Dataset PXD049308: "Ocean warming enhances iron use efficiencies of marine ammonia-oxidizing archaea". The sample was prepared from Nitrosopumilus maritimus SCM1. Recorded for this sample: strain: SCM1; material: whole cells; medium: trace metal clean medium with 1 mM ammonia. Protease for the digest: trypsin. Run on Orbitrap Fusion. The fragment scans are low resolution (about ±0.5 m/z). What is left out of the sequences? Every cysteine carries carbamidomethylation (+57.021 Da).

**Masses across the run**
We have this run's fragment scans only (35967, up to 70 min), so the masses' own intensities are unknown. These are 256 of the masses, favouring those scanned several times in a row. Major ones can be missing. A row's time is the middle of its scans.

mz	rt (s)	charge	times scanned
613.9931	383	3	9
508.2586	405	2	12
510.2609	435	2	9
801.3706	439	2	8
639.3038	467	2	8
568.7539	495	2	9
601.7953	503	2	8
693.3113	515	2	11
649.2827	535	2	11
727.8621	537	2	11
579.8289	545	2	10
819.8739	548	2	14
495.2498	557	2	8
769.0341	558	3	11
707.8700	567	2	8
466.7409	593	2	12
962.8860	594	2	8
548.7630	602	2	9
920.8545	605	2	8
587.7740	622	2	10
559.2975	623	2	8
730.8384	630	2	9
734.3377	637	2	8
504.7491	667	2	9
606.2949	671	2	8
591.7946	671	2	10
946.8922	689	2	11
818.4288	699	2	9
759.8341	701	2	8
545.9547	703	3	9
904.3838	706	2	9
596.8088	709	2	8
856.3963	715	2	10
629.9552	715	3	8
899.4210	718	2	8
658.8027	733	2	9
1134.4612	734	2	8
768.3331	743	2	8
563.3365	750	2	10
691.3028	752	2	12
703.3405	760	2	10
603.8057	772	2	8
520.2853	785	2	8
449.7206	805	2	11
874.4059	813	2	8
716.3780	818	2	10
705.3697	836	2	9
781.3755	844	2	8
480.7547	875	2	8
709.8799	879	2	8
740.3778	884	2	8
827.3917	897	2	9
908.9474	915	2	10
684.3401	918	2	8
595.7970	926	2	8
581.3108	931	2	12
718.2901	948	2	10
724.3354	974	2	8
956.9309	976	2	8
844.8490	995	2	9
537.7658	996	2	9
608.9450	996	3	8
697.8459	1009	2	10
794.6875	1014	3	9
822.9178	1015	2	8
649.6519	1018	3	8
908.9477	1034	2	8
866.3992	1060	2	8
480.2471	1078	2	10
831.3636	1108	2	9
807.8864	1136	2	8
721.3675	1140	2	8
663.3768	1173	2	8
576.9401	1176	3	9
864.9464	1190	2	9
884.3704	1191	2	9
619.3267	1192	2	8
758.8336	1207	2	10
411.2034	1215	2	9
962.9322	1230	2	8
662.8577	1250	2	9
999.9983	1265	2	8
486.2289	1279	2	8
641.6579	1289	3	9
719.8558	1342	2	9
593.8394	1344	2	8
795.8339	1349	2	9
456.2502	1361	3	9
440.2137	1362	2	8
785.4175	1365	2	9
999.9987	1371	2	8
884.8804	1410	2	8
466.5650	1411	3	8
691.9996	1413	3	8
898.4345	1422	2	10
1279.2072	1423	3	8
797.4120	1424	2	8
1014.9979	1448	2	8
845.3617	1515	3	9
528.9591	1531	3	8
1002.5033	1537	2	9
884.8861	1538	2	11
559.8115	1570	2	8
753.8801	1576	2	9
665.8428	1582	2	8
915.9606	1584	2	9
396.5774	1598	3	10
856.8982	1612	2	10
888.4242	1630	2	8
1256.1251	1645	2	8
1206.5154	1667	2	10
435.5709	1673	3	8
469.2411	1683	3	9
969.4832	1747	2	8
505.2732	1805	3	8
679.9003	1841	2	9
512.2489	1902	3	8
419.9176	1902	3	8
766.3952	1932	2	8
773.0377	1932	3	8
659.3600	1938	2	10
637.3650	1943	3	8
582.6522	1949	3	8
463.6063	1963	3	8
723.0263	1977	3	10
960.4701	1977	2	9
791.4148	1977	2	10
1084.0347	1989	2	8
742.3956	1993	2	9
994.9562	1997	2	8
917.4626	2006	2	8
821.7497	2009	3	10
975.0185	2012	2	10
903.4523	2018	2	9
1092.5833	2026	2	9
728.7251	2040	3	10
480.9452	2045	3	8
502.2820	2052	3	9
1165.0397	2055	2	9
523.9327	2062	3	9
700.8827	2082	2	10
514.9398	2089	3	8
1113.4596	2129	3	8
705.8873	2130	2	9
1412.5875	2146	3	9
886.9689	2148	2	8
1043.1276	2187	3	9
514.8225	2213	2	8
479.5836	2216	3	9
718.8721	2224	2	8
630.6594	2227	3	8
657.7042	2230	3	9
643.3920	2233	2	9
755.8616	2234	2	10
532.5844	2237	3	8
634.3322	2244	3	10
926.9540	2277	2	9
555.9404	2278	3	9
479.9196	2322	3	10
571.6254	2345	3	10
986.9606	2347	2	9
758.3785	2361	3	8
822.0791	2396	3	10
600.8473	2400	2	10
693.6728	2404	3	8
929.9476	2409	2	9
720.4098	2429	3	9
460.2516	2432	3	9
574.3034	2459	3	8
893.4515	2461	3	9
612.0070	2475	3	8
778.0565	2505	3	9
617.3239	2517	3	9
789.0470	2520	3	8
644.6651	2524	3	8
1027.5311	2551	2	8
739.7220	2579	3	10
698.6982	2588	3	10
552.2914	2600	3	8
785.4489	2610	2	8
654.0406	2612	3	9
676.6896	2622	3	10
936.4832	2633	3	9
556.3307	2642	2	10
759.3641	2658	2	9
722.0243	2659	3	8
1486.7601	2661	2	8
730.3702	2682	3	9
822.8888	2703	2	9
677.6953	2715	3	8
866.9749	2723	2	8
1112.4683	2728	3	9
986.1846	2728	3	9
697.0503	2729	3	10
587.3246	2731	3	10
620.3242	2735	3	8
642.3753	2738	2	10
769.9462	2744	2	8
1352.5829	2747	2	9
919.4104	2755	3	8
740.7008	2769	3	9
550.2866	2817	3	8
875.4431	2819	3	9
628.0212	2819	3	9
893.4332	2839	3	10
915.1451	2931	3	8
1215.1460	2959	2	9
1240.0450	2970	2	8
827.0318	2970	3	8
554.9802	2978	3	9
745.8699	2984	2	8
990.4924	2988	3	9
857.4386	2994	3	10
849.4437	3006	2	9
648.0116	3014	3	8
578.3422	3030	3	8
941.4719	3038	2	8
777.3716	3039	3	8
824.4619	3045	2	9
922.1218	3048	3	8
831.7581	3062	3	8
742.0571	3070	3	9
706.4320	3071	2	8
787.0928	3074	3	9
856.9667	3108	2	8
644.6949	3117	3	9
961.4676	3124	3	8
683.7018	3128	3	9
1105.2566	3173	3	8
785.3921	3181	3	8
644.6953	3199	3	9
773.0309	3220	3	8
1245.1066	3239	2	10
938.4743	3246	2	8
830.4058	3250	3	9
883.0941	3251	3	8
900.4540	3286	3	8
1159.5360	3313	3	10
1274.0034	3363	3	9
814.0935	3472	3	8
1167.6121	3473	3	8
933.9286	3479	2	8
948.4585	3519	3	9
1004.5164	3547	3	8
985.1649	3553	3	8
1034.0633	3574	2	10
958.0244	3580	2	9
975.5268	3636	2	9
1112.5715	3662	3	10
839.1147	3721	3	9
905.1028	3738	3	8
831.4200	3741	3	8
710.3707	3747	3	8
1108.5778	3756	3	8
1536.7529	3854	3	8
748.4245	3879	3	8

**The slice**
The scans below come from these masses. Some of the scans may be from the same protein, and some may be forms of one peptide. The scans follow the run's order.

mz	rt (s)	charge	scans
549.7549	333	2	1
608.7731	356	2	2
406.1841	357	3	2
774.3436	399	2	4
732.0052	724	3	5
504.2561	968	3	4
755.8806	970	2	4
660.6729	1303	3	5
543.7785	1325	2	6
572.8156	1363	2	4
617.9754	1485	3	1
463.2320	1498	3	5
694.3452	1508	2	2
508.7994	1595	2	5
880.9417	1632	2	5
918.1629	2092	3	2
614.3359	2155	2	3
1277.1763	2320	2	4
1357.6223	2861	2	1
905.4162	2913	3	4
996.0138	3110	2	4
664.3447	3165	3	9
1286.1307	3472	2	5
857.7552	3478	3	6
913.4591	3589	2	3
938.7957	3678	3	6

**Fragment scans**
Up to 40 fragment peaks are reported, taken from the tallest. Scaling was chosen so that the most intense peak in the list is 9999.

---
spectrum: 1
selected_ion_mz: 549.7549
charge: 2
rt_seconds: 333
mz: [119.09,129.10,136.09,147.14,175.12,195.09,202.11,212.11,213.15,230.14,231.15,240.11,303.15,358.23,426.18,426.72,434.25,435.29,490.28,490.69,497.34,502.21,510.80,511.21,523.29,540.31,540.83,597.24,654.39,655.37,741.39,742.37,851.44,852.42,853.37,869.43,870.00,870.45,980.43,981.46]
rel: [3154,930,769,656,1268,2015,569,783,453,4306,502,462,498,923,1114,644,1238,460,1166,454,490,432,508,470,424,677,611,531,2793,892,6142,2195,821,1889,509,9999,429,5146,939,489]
Annotation: 869.43 (y7), 741.39 (y6), 230.14 (b2), 654.39 (y5), 742.37 (y6 isotope), 852.42 (y7-NH3), 175.12 (y1), 434.25 (y3), 490.28 (y8-H2O^2), 426.18 (y7-H2O^2), 980.43 (y8-NH3), 358.23 (b3), 655.37 (y5 isotope), 851.44 (y7-H2O), 212.11 (b2-H2O), 136.09 (Y immonium), 540.83 (precursor-H2O^2), 202.11 (a2), 597.24 (y4), 853.37 (y7-NH3 isotope), 303.15 (y2), 981.46 (y8-NH3 isotope), 502.21 (b5)
Match: TQQSGYMQR
Match confidence: 0.99
Alternative assignments: none close
Source protein: Multifunctional fusion protein (rpo1C, A9A460)

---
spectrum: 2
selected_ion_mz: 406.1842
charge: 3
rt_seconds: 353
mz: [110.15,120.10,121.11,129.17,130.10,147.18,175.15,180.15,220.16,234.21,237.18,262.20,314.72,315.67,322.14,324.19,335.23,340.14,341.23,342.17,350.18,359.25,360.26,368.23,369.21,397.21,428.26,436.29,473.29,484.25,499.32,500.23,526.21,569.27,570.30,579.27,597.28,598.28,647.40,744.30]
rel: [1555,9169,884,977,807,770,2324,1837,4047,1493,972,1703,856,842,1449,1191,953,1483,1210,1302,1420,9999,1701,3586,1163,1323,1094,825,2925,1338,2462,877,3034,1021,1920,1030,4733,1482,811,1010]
Annotation: 359.25 (y3), 120.10 (F immonium), 597.28 (b6), 526.21 (b5), 473.29 (y4), 175.15 (y1), 180.15 (y3^2), 262.20 (y2), 360.26 (y3 isotope), 110.15 (H immonium), 340.14 (b3), 598.28 (b6 isotope), 322.14 (b3-H2O), 397.21 (b4), 342.17 (y3-NH3), 579.27 (b6-H2O), 744.30 (b7), 237.18 (y4^2)
Match: SDHGEAFNPSR
Match confidence: 0.99
Alternative assignments: none close
Source protein: Multifunctional fusion protein (rpo1C, A9A460)

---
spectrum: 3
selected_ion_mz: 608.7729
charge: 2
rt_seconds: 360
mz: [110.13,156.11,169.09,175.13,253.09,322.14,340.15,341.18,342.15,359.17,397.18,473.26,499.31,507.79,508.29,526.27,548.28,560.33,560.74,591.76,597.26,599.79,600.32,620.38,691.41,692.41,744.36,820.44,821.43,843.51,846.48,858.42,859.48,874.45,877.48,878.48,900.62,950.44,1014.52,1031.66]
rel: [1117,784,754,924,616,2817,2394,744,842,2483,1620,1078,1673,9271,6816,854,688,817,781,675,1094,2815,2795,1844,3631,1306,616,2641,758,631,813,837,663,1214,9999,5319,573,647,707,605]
The same neutral mass as scan 2, at another charge and at about the same time. The peaks in common include that scan's b3, b4, b5, b6, b7, y3 and y4.
Annotation: 877.48 (y8), 507.79 (y9^2), 878.48 (y8 isotope), 691.41 (y6), 322.14 (b3-H2O), 599.79 (precursor-H2O^2), 820.44 (y7), 359.17 (y3), 340.15 (b3), 620.38 (y5), 397.18 (b4), 692.41 (y6 isotope), 110.13 (H immonium), 597.26 (b6), 473.26 (y4), 175.13 (y1 or a2), 526.27 (b5), 342.15 (y3-NH3), 858.42 (b8), 821.43 (y7 isotope), 1014.52 (y9), 744.36 (b7)
Match: SDHGEAFNPSR
Match confidence: 0.99
Alternative assignments: none close
Source protein: Multifunctional fusion protein (rpo1C, A9A460)

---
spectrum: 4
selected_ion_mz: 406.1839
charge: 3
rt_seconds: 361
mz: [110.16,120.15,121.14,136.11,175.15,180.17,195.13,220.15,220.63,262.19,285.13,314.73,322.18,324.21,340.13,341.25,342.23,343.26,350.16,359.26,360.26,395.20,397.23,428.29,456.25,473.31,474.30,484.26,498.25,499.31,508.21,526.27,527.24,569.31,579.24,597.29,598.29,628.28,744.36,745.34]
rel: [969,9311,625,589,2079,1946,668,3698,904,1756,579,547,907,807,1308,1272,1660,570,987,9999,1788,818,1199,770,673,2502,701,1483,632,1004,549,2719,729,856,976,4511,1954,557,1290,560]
Same precursor as scan 2 and at about the same time. Shared peaks include that scan's b5, b6, b7, y1, y2, y3, y3^2 and y4.
Annotation: 359.26 (y3), 120.15 (F immonium), 597.29 (b6), 526.27 (b5), 473.31 (y4), 175.15 (y1), 598.29 (b6 isotope), 180.17 (y3^2), 360.26 (y3 isotope), 262.19 (y2), 342.23 (y3-NH3), 340.13 (b3), 744.36 (b7), 397.23 (b4), 579.24 (b6-H2O), 110.16 (H immonium), 322.18 (b3-H2O), 527.24 (b5 isotope), 474.30 (y4 isotope), 456.25 (y4-NH3), 745.34 (b7 isotope)
Match: SDHGEAFNPSR
Match confidence: 0.99
Alternative assignments: none close
Source protein: Multifunctional fusion protein (rpo1C, A9A460)

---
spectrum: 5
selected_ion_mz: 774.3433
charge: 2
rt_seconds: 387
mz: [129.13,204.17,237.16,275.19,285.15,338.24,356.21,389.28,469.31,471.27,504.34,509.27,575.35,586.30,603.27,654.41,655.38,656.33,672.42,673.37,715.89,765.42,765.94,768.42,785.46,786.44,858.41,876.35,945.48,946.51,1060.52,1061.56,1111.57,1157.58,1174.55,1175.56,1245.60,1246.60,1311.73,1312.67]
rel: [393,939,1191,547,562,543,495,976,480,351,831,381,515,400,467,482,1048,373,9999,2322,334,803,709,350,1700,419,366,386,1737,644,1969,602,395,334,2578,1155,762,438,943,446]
Annotation: 672.42 (y7), 1174.55 (y11), 673.37 (y7 isotope), 1060.52 (y10), 945.48 (y9), 785.46 (y8), 1175.56 (y11 isotope), 655.38 (y7-NH3), 389.28 (y4), 204.17 (y2), 504.34 (y5), 765.42 (precursor-H2O^2), 946.51 (y9 isotope), 1061.56 (y10 isotope), 285.15 (b4-H2O), 575.35 (y6), 356.21 (b5-H2O), 654.41 (y7-H2O), 603.27 (b7), 786.44 (y8 isotope), 586.30 (b7-NH3), 876.35 (b9), 656.33 (y7-NH3 isotope), 858.41 (b9-H2O), 471.27 (b6-NH3), 768.42 (y8-NH3), 1157.58 (y11-NH3)
Match: AGSSANDCLPADNAGK
Match confidence: 0.99
Alternative assignments: none close
Source protein: Multifunctional fusion protein (rpo1C, A9A460)

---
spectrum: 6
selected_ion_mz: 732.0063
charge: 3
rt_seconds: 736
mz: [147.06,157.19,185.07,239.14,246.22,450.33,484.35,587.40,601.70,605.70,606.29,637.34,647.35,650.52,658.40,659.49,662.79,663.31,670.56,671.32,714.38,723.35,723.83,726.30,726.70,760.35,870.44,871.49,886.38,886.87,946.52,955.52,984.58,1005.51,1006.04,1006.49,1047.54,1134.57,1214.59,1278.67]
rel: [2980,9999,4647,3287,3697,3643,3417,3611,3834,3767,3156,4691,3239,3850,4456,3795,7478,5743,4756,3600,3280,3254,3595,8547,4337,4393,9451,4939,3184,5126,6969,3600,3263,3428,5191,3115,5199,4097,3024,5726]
Annotation: 157.19 (a2), 870.44 (y8), 726.30 (precursor-H2O^3), 662.79 (b11^2), 886.87 (y15^2), 871.49 (y8 isotope), 637.34 (y16^3), 185.07 (b2), 658.40 (y6), 650.52 (b17^3), 605.70 (b10^2), 246.22 (y2), 450.33 (y4), 587.40 (y5), 1005.51 (y17^2), 714.38 (b6), 984.58 (y9), 1214.59 (y11), 147.06 (y1)
Match: ALTHYQEHDDNPDAHGFVK
Match confidence: 0.99
Alternative assignments: none close
Source protein: Multifunctional fusion protein (rpo1C, A9A460)

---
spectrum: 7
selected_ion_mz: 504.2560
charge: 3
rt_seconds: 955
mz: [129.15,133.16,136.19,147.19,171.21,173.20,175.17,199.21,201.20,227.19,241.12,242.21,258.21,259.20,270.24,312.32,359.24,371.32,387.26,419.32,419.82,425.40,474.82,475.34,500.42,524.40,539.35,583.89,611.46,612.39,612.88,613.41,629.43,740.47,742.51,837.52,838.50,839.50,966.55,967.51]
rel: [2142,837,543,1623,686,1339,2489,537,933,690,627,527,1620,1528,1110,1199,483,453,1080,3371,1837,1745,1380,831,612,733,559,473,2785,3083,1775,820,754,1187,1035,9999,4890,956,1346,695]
Annotation: 837.52 (y7), 838.50 (y7 isotope), 419.32 (y7^2), 612.39 (y11^2), 611.46 (y5), 175.17 (y1 or b2), 425.40 (y3), 147.19 (a2), 474.82 (y8-H2O^2), 966.55 (y8), 173.20 (b4^2), 312.32 (y2), 740.47 (y6), 270.24 (b3-H2O), 524.40 (y4), 967.51 (y8 isotope), 539.35 (y9-H2O^2), 583.89 (y10^2)
Match: SSIGAEEPESVLHR
Match confidence: 0.99
Alternative assignments: none close
Source protein: Multifunctional fusion protein (rpo1C, A9A460)

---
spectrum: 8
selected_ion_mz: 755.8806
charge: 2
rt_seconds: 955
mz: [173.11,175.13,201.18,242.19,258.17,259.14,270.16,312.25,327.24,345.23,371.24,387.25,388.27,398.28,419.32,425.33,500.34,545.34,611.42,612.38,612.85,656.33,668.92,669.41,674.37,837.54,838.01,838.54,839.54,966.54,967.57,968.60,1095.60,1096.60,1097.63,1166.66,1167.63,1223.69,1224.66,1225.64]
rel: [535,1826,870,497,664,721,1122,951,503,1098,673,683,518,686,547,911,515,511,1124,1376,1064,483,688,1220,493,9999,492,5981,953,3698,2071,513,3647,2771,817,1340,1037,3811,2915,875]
The same neutral mass as scan 7, in a different charge state and at about the same time. Recurring here: that scan's y2, y3, y5, y7, y7^2, y8 and y11^2.
Annotation: 837.54 (y7), 1223.69 (y11), 966.54 (y8), 1095.60 (y9), 1224.66 (y11 isotope), 1096.60 (y9 isotope), 967.57 (y8 isotope), 175.13 (b2 or y1), 612.38 (y11^2), 1166.66 (y10), 611.42 (y5), 270.16 (b3-H2O), 345.23 (b4), 1167.63 (y10 isotope), 312.25 (y2), 425.33 (y3), 398.28 (b5-H2O), 419.32 (y7^2), 545.34 (b6), 327.24 (b4-H2O), 674.37 (b7), 656.33 (b7-H2O)
Match: SSIGAEEPESVLHR
Match confidence: 0.99
Alternative assignments: none close
Source protein: Multifunctional fusion protein (rpo1C, A9A460)

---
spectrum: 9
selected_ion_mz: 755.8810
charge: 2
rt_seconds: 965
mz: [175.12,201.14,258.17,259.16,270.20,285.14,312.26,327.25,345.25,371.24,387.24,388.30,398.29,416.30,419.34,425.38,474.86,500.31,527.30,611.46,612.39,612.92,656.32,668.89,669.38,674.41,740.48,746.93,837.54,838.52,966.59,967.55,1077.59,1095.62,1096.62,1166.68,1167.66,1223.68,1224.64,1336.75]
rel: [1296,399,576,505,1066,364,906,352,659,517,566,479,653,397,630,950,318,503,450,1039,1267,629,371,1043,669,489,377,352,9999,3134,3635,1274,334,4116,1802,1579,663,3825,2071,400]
Same precursor as scan 8 and at about the same time. The peaks in common include that scan's y5, y7, y7^2, y8, y9, y10, y11 and y11^2.
Annotation: 837.54 (y7), 1095.62 (y9), 1223.68 (y11), 966.59 (y8), 838.52 (y7 isotope), 1224.64 (y11 isotope), 1096.62 (y9 isotope), 1166.68 (y10), 175.12 (b2 or y1), 967.55 (y8 isotope), 612.39 (y11^2), 270.20 (b3-H2O), 668.89 (y12^2 or b13^2), 611.46 (y5), 425.38 (y3), 312.26 (y2), 1167.66 (y10 isotope), 345.25 (b4), 398.29 (b5-H2O), 419.34 (y7^2), 674.41 (b7), 527.30 (b6-H2O), 416.30 (b5), 740.48 (y6), 656.32 (b7-H2O), 746.93 (precursor-H2O^2), 327.25 (b4-H2O), 1077.59 (y9-H2O), 474.86 (y8-H2O^2)
Match: SSIGAEEPESVLHR
Match confidence: 0.99
Alternative assignments: none close
Source protein: Multifunctional fusion protein (rpo1C, A9A460)

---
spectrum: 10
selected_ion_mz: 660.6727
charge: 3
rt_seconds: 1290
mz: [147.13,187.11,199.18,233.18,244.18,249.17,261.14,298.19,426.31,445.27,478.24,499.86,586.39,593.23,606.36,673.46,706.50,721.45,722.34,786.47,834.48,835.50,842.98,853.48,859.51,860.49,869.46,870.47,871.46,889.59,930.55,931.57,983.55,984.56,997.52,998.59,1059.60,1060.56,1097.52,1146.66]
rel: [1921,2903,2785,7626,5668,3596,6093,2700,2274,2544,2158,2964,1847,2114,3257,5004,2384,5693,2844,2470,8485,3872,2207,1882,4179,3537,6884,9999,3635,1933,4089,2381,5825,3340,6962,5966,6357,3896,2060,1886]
Annotation: 870.47 (b8), 834.48 (y7), 997.52 (y8), 983.55 (b9), 721.45 (y6), 835.50 (y7 isotope), 871.46 (b8 isotope), 984.56 (b9 isotope), 606.36 (y5), 722.34 (y6 isotope), 426.31 (b4), 147.13 (y1), 1146.66 (b10), 853.48 (b15^2 or b8-NH3)
Match: KPVTPTMDIYLDDESKK
Match confidence: 0.95
Alternative assignments: none close
Source protein: Multifunctional fusion protein (rpo1C, A9A460)

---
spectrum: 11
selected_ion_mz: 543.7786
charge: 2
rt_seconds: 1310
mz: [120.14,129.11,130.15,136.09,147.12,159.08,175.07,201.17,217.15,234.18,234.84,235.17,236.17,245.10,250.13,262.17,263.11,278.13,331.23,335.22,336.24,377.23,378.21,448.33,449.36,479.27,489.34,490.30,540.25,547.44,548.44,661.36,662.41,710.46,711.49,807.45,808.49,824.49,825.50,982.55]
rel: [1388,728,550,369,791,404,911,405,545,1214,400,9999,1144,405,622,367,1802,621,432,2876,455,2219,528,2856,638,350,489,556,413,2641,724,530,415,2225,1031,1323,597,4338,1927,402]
Annotation: 235.17 (a2), 824.49 (y7), 335.22 (y3), 448.33 (y4), 547.44 (y5), 710.46 (y6), 377.23 (b3), 825.50 (y7 isotope), 263.11 (b2), 120.14 (F immonium), 807.45 (y7-NH3), 234.18 (y2), 711.49 (y6 isotope), 147.12 (y1), 129.11 (y1-H2O), 548.44 (y5 isotope), 449.36 (y4 isotope), 808.49 (y7-NH3 isotope), 217.15 (y2-NH3), 378.21 (b3 isotope), 540.25 (b4), 245.10 (b2-H2O), 136.09 (Y immonium)
Match: DFNYVITSK
Match confidence: 0.99
Alternative assignments: none close
Source protein: Multifunctional fusion protein (rpo1C, A9A460)

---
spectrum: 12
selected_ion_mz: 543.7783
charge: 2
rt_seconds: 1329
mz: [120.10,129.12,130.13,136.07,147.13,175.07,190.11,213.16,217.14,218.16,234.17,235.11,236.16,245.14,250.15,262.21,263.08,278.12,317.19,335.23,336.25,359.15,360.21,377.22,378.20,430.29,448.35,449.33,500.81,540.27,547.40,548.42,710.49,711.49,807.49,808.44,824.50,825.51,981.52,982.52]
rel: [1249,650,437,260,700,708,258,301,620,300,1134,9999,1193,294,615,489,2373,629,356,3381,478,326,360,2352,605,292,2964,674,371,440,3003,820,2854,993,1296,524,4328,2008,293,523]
The same precursor as scan 11 and at about the same time. The peaks in common include that scan's b4, y1, y2, y3, y4, y5, y6 and y7.
Annotation: 235.11 (a2), 824.50 (y7), 335.23 (y3), 547.40 (y5), 448.35 (y4), 710.49 (y6), 263.08 (b2), 377.22 (b3), 825.51 (y7 isotope), 807.49 (y7-NH3), 120.10 (F immonium), 234.17 (y2), 711.49 (y6 isotope), 548.42 (y5 isotope), 147.13 (y1), 449.33 (y4 isotope), 129.12 (y1-H2O), 217.14 (y2-NH3), 378.20 (b3 isotope), 808.44 (y7-NH3 isotope), 540.27 (b4), 360.21 (b3-NH3), 317.19 (y3-H2O), 359.15 (b3-H2O), 245.14 (b2-H2O), 430.29 (y4-H2O), 136.07 (Y immonium)
Match: DFNYVITSK
Match confidence: 0.99
Alternative assignments: none close
Source protein: Multifunctional fusion protein (rpo1C, A9A460)

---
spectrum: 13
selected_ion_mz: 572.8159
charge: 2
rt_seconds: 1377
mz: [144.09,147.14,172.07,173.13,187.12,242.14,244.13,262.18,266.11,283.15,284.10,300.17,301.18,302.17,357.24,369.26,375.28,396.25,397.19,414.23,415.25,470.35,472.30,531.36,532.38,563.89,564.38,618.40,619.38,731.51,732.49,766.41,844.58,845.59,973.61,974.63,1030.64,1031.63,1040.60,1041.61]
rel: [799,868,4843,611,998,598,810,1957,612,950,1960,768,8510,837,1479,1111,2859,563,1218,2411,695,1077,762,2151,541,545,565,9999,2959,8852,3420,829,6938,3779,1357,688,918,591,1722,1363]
Annotation: 618.40 (y6), 731.51 (y7), 301.18 (b3), 844.58 (y8), 172.07 (b2), 845.59 (y8 isotope), 732.49 (y7 isotope), 619.38 (y6 isotope), 375.28 (y3), 414.23 (b4), 531.36 (y5), 284.10 (b3-NH3), 262.18 (y2), 357.24 (y3-H2O or y7-H2O^2), 973.61 (y9), 397.19 (b4-NH3), 283.15 (b3-H2O), 1030.64 (y10), 147.14 (y1), 244.13 (y2-H2O), 144.09 (a2), 415.25 (b4 isotope), 974.63 (y9 isotope), 266.11 (y5^2), 1031.63 (y10 isotope), 396.25 (b4-H2O), 563.89 (precursor-H2O^2), 532.38 (y5 isotope)
Match: NGELISGVIDK
Match confidence: 0.99
Alternative assignments: none close
Source protein: Multifunctional fusion protein (rpo1C, A9A460)

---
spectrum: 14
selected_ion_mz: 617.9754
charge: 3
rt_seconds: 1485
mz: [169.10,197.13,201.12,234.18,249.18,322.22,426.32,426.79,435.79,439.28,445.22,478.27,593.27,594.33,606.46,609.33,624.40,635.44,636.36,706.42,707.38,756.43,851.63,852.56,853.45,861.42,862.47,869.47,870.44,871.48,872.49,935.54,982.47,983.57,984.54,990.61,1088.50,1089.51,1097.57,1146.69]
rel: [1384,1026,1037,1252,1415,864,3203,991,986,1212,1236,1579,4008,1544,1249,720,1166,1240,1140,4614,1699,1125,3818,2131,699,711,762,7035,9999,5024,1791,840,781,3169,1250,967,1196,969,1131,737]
Against scan 10, this peptide measures about 128.09 Da lighter. Shared peaks include that scan's b4, b8, b9 and b10. Shifted by that mass: scan 10's y5 to 478.27 (y4 here), y6 to 593.27 (y5 here), y7 to 706.42 (y6 here), y8 to 869.47 (y7 here).
Annotation: 870.44 (b8), 869.47 (y7), 871.48 (b8 isotope), 706.42 (y6), 593.27 (y5), 426.32 (b4), 983.57 (b9), 707.38 (y6 isotope), 478.27 (y4), 594.33 (y5 isotope), 234.18 (y2), 984.54 (b9 isotope), 624.40 (b6), 1097.57 (y9), 426.79 (b8-H2O^2), 435.79 (b8^2), 982.47 (y8), 862.47 (y15^2), 1146.69 (b10)
Match: KPVTPTMDIYLDDESK
Match confidence: 0.99
Alternative assignments: none close
Source protein: Multifunctional fusion protein (rpo1C, A9A460)

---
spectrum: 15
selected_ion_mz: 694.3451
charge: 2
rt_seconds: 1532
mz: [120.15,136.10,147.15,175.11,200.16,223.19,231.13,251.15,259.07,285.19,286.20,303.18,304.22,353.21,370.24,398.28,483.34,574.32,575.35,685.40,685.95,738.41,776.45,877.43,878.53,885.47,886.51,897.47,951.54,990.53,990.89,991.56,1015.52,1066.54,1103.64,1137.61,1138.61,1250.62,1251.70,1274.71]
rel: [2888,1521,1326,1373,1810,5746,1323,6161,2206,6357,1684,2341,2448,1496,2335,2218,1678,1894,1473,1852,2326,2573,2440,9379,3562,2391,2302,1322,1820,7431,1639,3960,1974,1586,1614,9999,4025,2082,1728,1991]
Annotation: 1137.61 (y10), 877.43 (y7-NH3), 251.15 (b2), 223.19 (a2), 1138.61 (y10 isotope), 878.53 (y7-NH3 isotope), 120.15 (F immonium), 304.22 (b3-H2O), 1250.62 (y11), 685.40 (precursor-H2O^2), 951.54 (y8), 1251.70 (y11 isotope), 1066.54 (y9), 175.11 (y1)
Match: HLADGDIVMFNR
Match confidence: 0.90
Alternative assignments: none close
Source protein: Multifunctional fusion protein (rpo1C, A9A460)

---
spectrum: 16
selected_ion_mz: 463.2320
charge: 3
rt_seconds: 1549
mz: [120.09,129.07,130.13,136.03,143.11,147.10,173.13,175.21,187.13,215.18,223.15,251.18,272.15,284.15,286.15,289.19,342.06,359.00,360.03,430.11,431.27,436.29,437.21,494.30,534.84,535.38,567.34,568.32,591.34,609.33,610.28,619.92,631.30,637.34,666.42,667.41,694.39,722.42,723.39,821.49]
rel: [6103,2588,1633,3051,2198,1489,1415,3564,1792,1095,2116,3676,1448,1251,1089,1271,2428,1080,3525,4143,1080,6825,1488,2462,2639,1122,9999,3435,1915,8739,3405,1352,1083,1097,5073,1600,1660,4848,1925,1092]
Annotation: 567.34 (y4), 609.33 (b6), 436.29 (y3), 120.09 (F immonium), 666.42 (y5), 722.42 (b7), 251.18 (b2), 175.21 (y1), 568.32 (y4 isotope), 610.28 (b6 isotope), 494.30 (b5), 223.15 (a2), 723.39 (b7 isotope), 591.34 (b6-H2O), 667.41 (y5 isotope), 272.15 (y2-NH3), 289.19 (y2), 821.49 (b8)
Match: HLADGDIVMFNR
Match confidence: 0.99
Alternative assignments: none close
Source protein: Multifunctional fusion protein (rpo1C, A9A460)

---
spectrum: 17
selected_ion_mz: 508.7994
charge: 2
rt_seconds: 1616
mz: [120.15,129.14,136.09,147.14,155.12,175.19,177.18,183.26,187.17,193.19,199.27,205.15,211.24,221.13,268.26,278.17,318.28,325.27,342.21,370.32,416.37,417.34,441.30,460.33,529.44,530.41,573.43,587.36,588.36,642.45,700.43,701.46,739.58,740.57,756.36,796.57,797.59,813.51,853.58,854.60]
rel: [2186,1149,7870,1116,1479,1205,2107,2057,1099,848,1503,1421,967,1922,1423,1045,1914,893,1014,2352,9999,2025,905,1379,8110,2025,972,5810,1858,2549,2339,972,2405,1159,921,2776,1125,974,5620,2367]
Annotation: 416.37 (y4), 529.44 (y5), 853.58 (y9), 796.57 (y8), 642.45 (y6), 739.58 (y7), 854.60 (y9 isotope), 370.32 (y7^2), 417.34 (y4 isotope), 530.41 (y5 isotope), 221.13 (b2), 460.33 (a5), 175.19 (y1), 740.57 (y7 isotope), 797.59 (y8 isotope), 278.17 (b3), 573.43 (a6), 193.19 (a2)
Match: YGGPIIGALR
Match confidence: 0.99
Alternative assignments: none close
Source protein: Multifunctional fusion protein (rpo1C, A9A460)

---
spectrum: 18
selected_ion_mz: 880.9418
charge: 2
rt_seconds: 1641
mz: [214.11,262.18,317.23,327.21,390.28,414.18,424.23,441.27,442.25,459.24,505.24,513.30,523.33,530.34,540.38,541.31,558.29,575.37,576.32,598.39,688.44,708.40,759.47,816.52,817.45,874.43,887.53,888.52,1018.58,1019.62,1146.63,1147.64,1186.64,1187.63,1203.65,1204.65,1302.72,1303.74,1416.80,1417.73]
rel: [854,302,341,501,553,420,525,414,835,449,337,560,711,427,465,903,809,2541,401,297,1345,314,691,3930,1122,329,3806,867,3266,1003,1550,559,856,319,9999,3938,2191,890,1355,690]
Annotation: 1203.65 (y12), 1204.65 (y12 isotope), 816.52 (y8), 887.53 (y9), 1018.58 (y10), 575.37 (y5), 1302.72 (y13), 1146.63 (y11), 1416.80 (y14), 688.44 (y6), 817.45 (y8 isotope), 1019.62 (y10 isotope), 541.31 (b6-NH3), 1303.74 (y13 isotope), 888.52 (y9 isotope), 1186.64 (b13), 214.11 (b3-H2O), 442.25 (b5-NH3), 558.29 (b6 or y5-NH3), 759.47 (y7), 1417.73 (y14 isotope), 1147.64 (y11 isotope), 390.28 (y3), 327.21 (b4-H2O), 540.38 (b6-H2O), 459.24 (b5), 530.34 (a6), 441.27 (b5-H2O), 576.32 (y5 isotope), 317.23 (a4), 874.43 (b9), 1187.63 (b13 isotope), 262.18 (y2), 598.39 (b7-NH3)
Match: GSSLNVGQMAGALGQQSR
Match confidence: 0.99
Alternative assignments: none close
Source protein: Multifunctional fusion protein (rpo1C, A9A460)

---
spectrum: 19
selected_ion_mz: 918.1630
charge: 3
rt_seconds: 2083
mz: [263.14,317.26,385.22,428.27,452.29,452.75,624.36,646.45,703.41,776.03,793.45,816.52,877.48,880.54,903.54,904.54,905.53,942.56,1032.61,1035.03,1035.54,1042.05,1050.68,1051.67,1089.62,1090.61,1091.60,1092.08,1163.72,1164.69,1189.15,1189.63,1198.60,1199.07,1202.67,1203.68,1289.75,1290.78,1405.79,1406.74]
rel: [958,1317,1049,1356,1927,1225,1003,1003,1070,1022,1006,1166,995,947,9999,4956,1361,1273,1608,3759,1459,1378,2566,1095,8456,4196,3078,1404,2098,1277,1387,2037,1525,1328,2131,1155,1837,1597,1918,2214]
Annotation: 903.54 (y8), 1089.62 (y10), 904.54 (y8 isotope), 1090.61 (y10 isotope), 1050.68 (b11), 1202.67 (y11), 1163.72 (b12), 452.29 (y8^2), 1289.75 (y12), 1032.61 (y9), 1290.78 (y12 isotope), 428.27 (b4), 1164.69 (b12 isotope), 1203.68 (y11 isotope), 1051.67 (b11 isotope), 776.03 (b16^2), 263.14 (b5^2), 880.54 (b9)
Match: AKVEPGQAVGIITAQSIGEPGTQMTLR
Match confidence: 0.90
Alternative assignments: none close
Source protein: Multifunctional fusion protein (rpo1C, A9A460)

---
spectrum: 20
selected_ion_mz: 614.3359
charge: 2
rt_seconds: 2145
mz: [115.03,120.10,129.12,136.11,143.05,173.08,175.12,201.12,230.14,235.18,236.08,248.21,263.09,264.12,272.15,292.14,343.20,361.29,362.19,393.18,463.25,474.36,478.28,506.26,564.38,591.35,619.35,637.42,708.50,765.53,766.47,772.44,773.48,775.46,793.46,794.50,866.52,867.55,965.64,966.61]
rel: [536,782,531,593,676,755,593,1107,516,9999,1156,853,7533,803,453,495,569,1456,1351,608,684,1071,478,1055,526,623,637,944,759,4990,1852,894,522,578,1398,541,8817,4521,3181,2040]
Annotation: 235.18 (a2), 866.52 (y8), 263.09 (b2), 765.53 (y7), 965.64 (y9), 966.61 (y9 isotope), 766.47 (y7 isotope), 361.29 (y3), 362.19 (b3), 474.36 (y4), 637.42 (y5), 248.21 (y2), 120.10 (F immonium), 708.50 (y6), 463.25 (b4), 619.35 (y5-H2O), 591.35 (b6), 136.11 (Y immonium), 343.20 (y3-H2O), 129.12 (y1-H2O), 230.14 (y2-H2O)
Match: DFVTGAYLLTK
Match confidence: 0.99
Alternative assignments: none close
Source protein: Multifunctional fusion protein (rpo1C, A9A460)

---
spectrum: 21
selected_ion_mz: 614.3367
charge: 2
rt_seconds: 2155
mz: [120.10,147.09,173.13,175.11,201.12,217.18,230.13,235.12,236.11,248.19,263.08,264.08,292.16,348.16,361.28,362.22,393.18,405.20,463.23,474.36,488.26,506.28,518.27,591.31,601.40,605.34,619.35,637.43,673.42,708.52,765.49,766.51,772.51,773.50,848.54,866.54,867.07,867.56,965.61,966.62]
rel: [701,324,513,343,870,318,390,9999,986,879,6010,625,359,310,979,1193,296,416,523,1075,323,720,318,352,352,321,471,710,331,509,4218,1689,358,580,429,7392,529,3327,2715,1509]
Same precursor as scan 20 and at about the same time. Recurring here: that scan's y2, y3, y4, y5, y6, y7, y8 and y9.
Annotation: 235.12 (a2), 866.54 (y8), 263.08 (b2), 765.49 (y7), 965.61 (y9), 766.51 (y7 isotope), 966.62 (y9 isotope), 362.22 (b3), 474.36 (y4), 361.28 (y3), 248.19 (y2), 637.43 (y5), 120.10 (F immonium), 463.23 (b4), 708.52 (y6), 619.35 (y5-H2O), 848.54 (y8-H2O), 230.13 (y2-H2O), 591.31 (b6), 147.09 (y1), 605.34 (precursor-H2O^2)
Match: DFVTGAYLLTK
Match confidence: 0.99
Alternative assignments: none close
Source protein: Multifunctional fusion protein (rpo1C, A9A460)

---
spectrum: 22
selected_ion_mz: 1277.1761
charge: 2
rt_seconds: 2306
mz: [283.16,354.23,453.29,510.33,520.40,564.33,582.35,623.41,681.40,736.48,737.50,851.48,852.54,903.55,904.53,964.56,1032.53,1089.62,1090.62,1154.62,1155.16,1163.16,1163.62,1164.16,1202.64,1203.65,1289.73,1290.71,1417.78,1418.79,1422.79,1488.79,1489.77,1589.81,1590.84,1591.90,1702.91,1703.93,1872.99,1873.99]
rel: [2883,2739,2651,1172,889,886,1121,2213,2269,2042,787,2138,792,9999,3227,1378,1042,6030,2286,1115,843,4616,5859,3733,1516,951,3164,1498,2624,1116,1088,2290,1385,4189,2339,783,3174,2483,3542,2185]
Compared with scan 19, the neutral mass is about 199.13 Da lighter. Recurring here: that scan's y8, y9, y10, y11 and y12. Moved by the same mass: that scan's b9 to 681.40 (b7 here), b11 to 851.48 (b9 here), b12 to 964.56 (b10 here).
Annotation: 903.55 (y8), 1089.62 (y10), 1163.16 (y23^2), 1589.81 (y15), 1872.99 (y18), 904.53 (y8 isotope), 1702.91 (y16), 1289.73 (y12), 1417.78 (y13), 1703.93 (y16 isotope), 1590.84 (y15 isotope), 1488.79 (y14), 1090.62 (y10 isotope), 681.40 (b7), 1873.99 (y18 isotope), 851.48 (b9), 1202.64 (y11), 1290.71 (y12 isotope), 1489.77 (y14 isotope), 964.56 (b10), 582.35 (b6), 1418.79 (y13 isotope), 1032.53 (y9), 1203.65 (y11 isotope), 520.40 (y4), 564.33 (b6-H2O), 852.54 (b9 isotope)
Match: VEPGQAVGIITAQSIGEPGTQMTLR
Match confidence: 0.99
Alternative assignments: none close
Source protein: Multifunctional fusion protein (rpo1C, A9A460)

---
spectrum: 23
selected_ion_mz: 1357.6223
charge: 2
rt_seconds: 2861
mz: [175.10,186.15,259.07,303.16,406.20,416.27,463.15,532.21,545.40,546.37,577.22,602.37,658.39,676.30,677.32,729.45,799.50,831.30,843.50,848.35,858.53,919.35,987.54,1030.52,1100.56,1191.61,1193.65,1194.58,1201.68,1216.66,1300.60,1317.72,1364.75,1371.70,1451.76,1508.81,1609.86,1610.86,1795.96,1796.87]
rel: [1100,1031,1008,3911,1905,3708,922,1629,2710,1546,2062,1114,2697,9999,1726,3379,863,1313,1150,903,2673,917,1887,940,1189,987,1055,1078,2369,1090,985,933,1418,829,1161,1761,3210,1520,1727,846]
Annotation: 843.50 (b7), 175.10 (y1), 1193.65 (b10-NH3)
Match: ALTHYQEHDDNPDAHGFVKSNYR
Match confidence: 0.55
Alternative assignments: another sequence or form, probability 0.45
Source protein: Multifunctional fusion protein (rpo1C, A9A460), if the peptide is right

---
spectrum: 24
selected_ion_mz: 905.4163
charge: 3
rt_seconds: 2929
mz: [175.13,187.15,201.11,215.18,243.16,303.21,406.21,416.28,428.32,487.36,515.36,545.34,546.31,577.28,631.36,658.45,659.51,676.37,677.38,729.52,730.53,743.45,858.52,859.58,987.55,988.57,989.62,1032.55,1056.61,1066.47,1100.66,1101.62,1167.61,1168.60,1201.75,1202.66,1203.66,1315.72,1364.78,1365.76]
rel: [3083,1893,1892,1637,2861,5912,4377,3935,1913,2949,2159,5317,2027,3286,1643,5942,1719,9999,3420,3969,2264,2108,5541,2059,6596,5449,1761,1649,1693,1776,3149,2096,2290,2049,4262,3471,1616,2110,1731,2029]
Annotation: none
Match: unknown

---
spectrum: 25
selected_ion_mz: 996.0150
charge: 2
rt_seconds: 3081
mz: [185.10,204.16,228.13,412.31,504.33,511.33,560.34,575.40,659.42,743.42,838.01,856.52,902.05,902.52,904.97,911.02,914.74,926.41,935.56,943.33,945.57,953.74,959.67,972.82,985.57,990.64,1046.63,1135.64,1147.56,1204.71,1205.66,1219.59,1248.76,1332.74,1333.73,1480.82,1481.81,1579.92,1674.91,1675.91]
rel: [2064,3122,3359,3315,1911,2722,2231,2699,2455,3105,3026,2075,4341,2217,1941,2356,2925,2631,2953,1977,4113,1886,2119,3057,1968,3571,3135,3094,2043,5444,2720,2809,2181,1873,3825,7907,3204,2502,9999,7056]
Annotation: 1674.91 (y15), 1675.91 (y15 isotope), 902.05 (y16^2), 204.16 (y2), 743.42 (b7), 1135.64 (y10), 838.01 (y15^2 or b15^2), 935.56 (y8), 1219.59 (b11), 659.42 (y6), 560.34 (y5), 1248.76 (y11), 856.52 (b8), 985.57 (b9), 1332.74 (b12)
Match: GMKPEEALEAYIVNELGK
Match confidence: 0.99
Alternative assignments: none close
Source protein: Multifunctional fusion protein (rpo1C, A9A460)

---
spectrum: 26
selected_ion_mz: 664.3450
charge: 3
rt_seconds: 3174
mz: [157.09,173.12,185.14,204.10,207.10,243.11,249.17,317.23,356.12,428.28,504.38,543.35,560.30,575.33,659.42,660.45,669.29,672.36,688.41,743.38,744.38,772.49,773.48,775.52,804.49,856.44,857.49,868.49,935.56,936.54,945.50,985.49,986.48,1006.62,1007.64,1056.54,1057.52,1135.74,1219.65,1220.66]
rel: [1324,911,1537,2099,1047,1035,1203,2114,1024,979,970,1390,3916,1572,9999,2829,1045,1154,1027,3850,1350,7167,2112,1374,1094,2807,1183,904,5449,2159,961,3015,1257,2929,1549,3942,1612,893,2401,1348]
Same neutral mass as scan 25, in a different charge state, but 2 min later. Shared peaks include that scan's b8, b9, b11, y2, y5, y6, y8 and y10.
Annotation: 659.42 (y6), 772.49 (y7), 935.56 (y8), 1056.54 (b10), 560.30 (y5), 743.38 (b7), 985.49 (b9), 1006.62 (y9), 856.44 (b8), 1219.65 (b11), 936.54 (y8 isotope), 317.23 (y3 or b3), 204.10 (y2), 1057.52 (b10 isotope), 1007.64 (y9 isotope), 543.35 (b5 or y5-NH3), 744.38 (b7 isotope), 1220.66 (b11 isotope), 986.48 (b9 isotope), 857.49 (b8 isotope), 672.36 (b6), 428.28 (y4-H2O), 1135.74 (y10)
Match: GMKPEEALEAYIVNELGK
Match confidence: 0.99
Alternative assignments: none close
Source protein: Multifunctional fusion protein (rpo1C, A9A460)

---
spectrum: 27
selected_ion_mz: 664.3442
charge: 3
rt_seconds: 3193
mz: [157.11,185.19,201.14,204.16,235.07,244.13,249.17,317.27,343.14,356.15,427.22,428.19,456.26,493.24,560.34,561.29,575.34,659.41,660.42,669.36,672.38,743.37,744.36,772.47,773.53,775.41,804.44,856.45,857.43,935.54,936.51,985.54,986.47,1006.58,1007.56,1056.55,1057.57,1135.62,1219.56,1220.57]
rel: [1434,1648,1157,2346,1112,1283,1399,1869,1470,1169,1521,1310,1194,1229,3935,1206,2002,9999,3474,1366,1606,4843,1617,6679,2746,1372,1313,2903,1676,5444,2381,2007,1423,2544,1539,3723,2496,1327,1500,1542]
Same precursor as scan 26 and at about the same time. The peaks in common include that scan's b11, y2, y5, y6, y7, y8, y9 and y10.
Annotation: 659.41 (y6), 772.47 (y7), 935.54 (y8), 743.37 (b7), 560.34 (y5), 1056.55 (b10), 856.45 (b8), 1006.58 (y9), 1057.57 (b10 isotope), 936.51 (y8 isotope), 204.16 (y2), 985.54 (b9), 317.27 (y3), 857.43 (b8 isotope), 744.36 (b7 isotope), 672.38 (b6), 1007.56 (y9 isotope), 1219.56 (b11), 986.47 (b9 isotope), 1135.62 (y10), 493.24 (b9^2), 561.29 (y5 isotope)
Match: GMKPEEALEAYIVNELGK
Match confidence: 0.99
Alternative assignments: none close
Source protein: Multifunctional fusion protein (rpo1C, A9A460)

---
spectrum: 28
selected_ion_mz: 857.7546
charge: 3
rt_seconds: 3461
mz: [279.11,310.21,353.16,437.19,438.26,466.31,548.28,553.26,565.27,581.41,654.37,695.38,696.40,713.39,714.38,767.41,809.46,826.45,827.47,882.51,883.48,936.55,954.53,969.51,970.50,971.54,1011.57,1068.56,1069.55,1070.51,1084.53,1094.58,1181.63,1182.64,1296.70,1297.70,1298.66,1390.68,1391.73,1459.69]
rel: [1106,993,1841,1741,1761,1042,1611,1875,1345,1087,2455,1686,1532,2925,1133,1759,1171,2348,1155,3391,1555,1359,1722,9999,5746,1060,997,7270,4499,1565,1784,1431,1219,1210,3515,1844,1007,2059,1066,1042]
Annotation: 969.51 (y8), 1068.56 (y9), 970.50 (y8 isotope), 1069.55 (y9 isotope), 1296.70 (y11), 882.51 (y7), 713.39 (b6), 654.37 (y5), 826.45 (b7), 1390.68 (b12), 553.26 (y4), 1297.70 (y11 isotope), 353.16 (b3-NH3), 438.26 (y3), 767.41 (y6), 954.53 (b8), 695.38 (b6-H2O), 883.48 (y7 isotope), 1094.58 (b10-H2O), 936.55 (b8-H2O), 1181.63 (y10), 809.46 (y14^2 or b7-NH3), 827.47 (b7 isotope), 714.38 (b6 isotope), 581.41 (b5-NH3), 1391.73 (b12 isotope), 466.31 (b4-NH3), 1459.69 (y12), 1011.57 (b9), 310.21 (y2)
Match: QQILDDIQGTYDIVSDLTDQYK
Match confidence: 0.99
Alternative assignments: none close
Source protein: Multifunctional fusion protein (rpo1C, A9A460)

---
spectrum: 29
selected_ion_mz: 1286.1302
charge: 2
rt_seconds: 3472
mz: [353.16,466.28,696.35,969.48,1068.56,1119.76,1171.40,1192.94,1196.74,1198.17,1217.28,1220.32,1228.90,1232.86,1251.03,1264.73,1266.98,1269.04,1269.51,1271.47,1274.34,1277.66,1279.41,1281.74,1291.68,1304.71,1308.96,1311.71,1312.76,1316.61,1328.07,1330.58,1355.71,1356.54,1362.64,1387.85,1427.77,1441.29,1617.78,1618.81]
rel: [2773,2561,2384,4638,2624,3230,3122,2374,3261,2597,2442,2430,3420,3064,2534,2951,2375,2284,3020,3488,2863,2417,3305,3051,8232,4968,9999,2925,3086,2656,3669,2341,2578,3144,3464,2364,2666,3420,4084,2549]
Annotation: 969.48 (y8), 1617.78 (y14), 353.16 (b3-NH3), 1068.56 (y9), 466.28 (b4-NH3), 1618.81 (y14 isotope), 696.35 (b6-NH3)
Match: QQILDDIQGTYDIVSDLTDQYK
Match confidence: 0.60
Alternative assignments: another sequence or form, probability 0.40
Source protein: Multifunctional fusion protein (rpo1C, A9A460), if the peptide is right

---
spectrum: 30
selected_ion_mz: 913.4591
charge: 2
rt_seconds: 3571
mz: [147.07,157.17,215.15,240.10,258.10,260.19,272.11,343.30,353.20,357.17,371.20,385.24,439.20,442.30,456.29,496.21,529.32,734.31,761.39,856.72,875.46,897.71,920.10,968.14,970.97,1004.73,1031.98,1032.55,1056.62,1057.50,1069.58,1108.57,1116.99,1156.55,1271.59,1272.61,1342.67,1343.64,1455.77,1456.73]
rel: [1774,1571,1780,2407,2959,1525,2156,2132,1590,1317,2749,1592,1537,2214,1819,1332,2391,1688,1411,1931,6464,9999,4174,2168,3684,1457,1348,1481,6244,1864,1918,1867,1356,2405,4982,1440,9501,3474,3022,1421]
Annotation: 1342.67 (y12), 1271.59 (y11), 1343.64 (y12 isotope), 1455.77 (y13), 258.10 (b3), 371.20 (b4), 240.10 (b3-H2O), 1156.55 (y10), 343.30 (a4), 1069.58 (y9), 456.29 (a5), 147.07 (y1), 353.20 (b4-H2O), 260.19 (y2), 1272.61 (y11 isotope), 1456.73 (y13 isotope)
Match: VSALIADSETDYATEIK
Match confidence: 0.99
Alternative assignments: none close
Source protein: Multifunctional fusion protein (rpo1C, A9A460)

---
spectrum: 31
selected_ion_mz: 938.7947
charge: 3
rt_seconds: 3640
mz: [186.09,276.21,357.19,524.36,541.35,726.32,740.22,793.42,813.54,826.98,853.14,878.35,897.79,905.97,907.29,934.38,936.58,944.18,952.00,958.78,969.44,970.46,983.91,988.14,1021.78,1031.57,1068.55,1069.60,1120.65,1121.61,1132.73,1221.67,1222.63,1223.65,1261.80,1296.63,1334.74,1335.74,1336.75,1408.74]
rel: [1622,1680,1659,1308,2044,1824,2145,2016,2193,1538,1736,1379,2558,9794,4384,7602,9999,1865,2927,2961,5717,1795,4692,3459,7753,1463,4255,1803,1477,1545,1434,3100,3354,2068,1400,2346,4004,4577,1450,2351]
Compared with scan 28, this peptide measures about 243.12 Da heavier. The peaks in common include scan 28's y8, y9 and y11.
Annotation: 969.44 (y8), 1068.55 (y9), 1334.74 (b23^2), 1296.63 (y11), 813.54 (a7), 726.32 (b6), 970.46 (y8 isotope)
Match: DKQQILDDIQGTYDIVSDLTDQYK
Match confidence: 0.90
Alternative assignments: none close
Source protein: Multifunctional fusion protein (rpo1C, A9A460)

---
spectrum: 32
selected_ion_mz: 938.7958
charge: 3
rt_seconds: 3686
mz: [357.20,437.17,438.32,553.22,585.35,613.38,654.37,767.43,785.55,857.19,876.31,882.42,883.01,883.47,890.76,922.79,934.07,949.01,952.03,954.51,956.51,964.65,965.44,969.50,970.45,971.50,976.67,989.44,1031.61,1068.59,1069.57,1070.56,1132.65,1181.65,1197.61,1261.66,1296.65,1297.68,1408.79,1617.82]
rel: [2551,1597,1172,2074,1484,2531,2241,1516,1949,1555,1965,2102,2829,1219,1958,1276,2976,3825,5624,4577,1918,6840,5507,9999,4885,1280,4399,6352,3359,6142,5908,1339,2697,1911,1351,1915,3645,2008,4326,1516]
The same precursor as scan 31. The peaks in common include that scan's y8, y9 and y11.
Annotation: 969.50 (y8), 1068.59 (y9), 970.45 (y8 isotope), 1296.65 (y11), 613.38 (b5), 654.37 (y5), 882.42 (y7), 553.22 (y4), 1297.68 (y11 isotope), 956.51 (b8), 1181.65 (y10), 767.43 (y6), 1617.82 (y14), 585.35 (a5), 1197.61 (b10)
Match: DKQQILDDIQGTYDIVSDLTDQYK
Match confidence: 0.99
Alternative assignments: none close
Source protein: Multifunctional fusion protein (rpo1C, A9A460)

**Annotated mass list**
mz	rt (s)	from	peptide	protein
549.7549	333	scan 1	TQQSGYMQR	rpo1C
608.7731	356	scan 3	SDHGEAFNPSR	rpo1C
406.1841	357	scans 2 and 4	SDHGEAFNPSR	rpo1C
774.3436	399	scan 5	AGSSANDCLPADNAGK	rpo1C
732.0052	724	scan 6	ALTHYQEHDDNPDAHGFVK	rpo1C
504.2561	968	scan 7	SSIGAEEPESVLHR	rpo1C
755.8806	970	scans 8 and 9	SSIGAEEPESVLHR	rpo1C
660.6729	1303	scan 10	KPVTPTMDIYLDDESKK	rpo1C
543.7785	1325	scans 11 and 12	DFNYVITSK	rpo1C
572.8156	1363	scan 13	NGELISGVIDK	rpo1C
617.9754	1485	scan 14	KPVTPTMDIYLDDESK	rpo1C
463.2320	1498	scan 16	HLADGDIVMFNR	rpo1C
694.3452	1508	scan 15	HLADGDIVMFNR	rpo1C
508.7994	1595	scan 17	YGGPIIGALR	rpo1C
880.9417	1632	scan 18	GSSLNVGQMAGALGQQSR	rpo1C
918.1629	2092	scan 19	AKVEPGQAVGIITAQSIGEPGTQMTLR	rpo1C
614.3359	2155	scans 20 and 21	DFVTGAYLLTK	rpo1C
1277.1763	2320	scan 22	VEPGQAVGIITAQSIGEPGTQMTLR	rpo1C
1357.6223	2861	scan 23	ALTHYQEHDDNPDAHGFVKSNYR (uncertain)	rpo1C, if the peptide is right
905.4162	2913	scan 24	unlabelled	-
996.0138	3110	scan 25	GMKPEEALEAYIVNELGK	rpo1C
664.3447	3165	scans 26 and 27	GMKPEEALEAYIVNELGK	rpo1C
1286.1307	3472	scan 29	QQILDDIQGTYDIVSDLTDQYK (uncertain)	rpo1C, if the peptide is right
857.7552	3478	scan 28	QQILDDIQGTYDIVSDLTDQYK	rpo1C
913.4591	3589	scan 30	VSALIADSETDYATEIK	rpo1C
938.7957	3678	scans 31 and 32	DKQQILDDIQGTYDIVSDLTDQYK	rpo1C

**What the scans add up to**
- Scans 1, 2, 3, 4, 5, 6, 7, 8, 9, 10, 11, 12, 13, 14, 15, 16, 17, 18, 19, 20, 21, 22, 25, 26, 27, 28, 30, 31 and 32: 19 peptides of Multifunctional fusion protein (rpo1C, A9A460). These scans cover residues 413-424, 494-514, 563-571, 587-611, 654-677, 686-703, 708-723, 732-749, 762-780, 810-818, 857-867, 933-959, 987-1003 and 1020-1036 of its 1263 residues. Scans 23 and 29 may belong here too.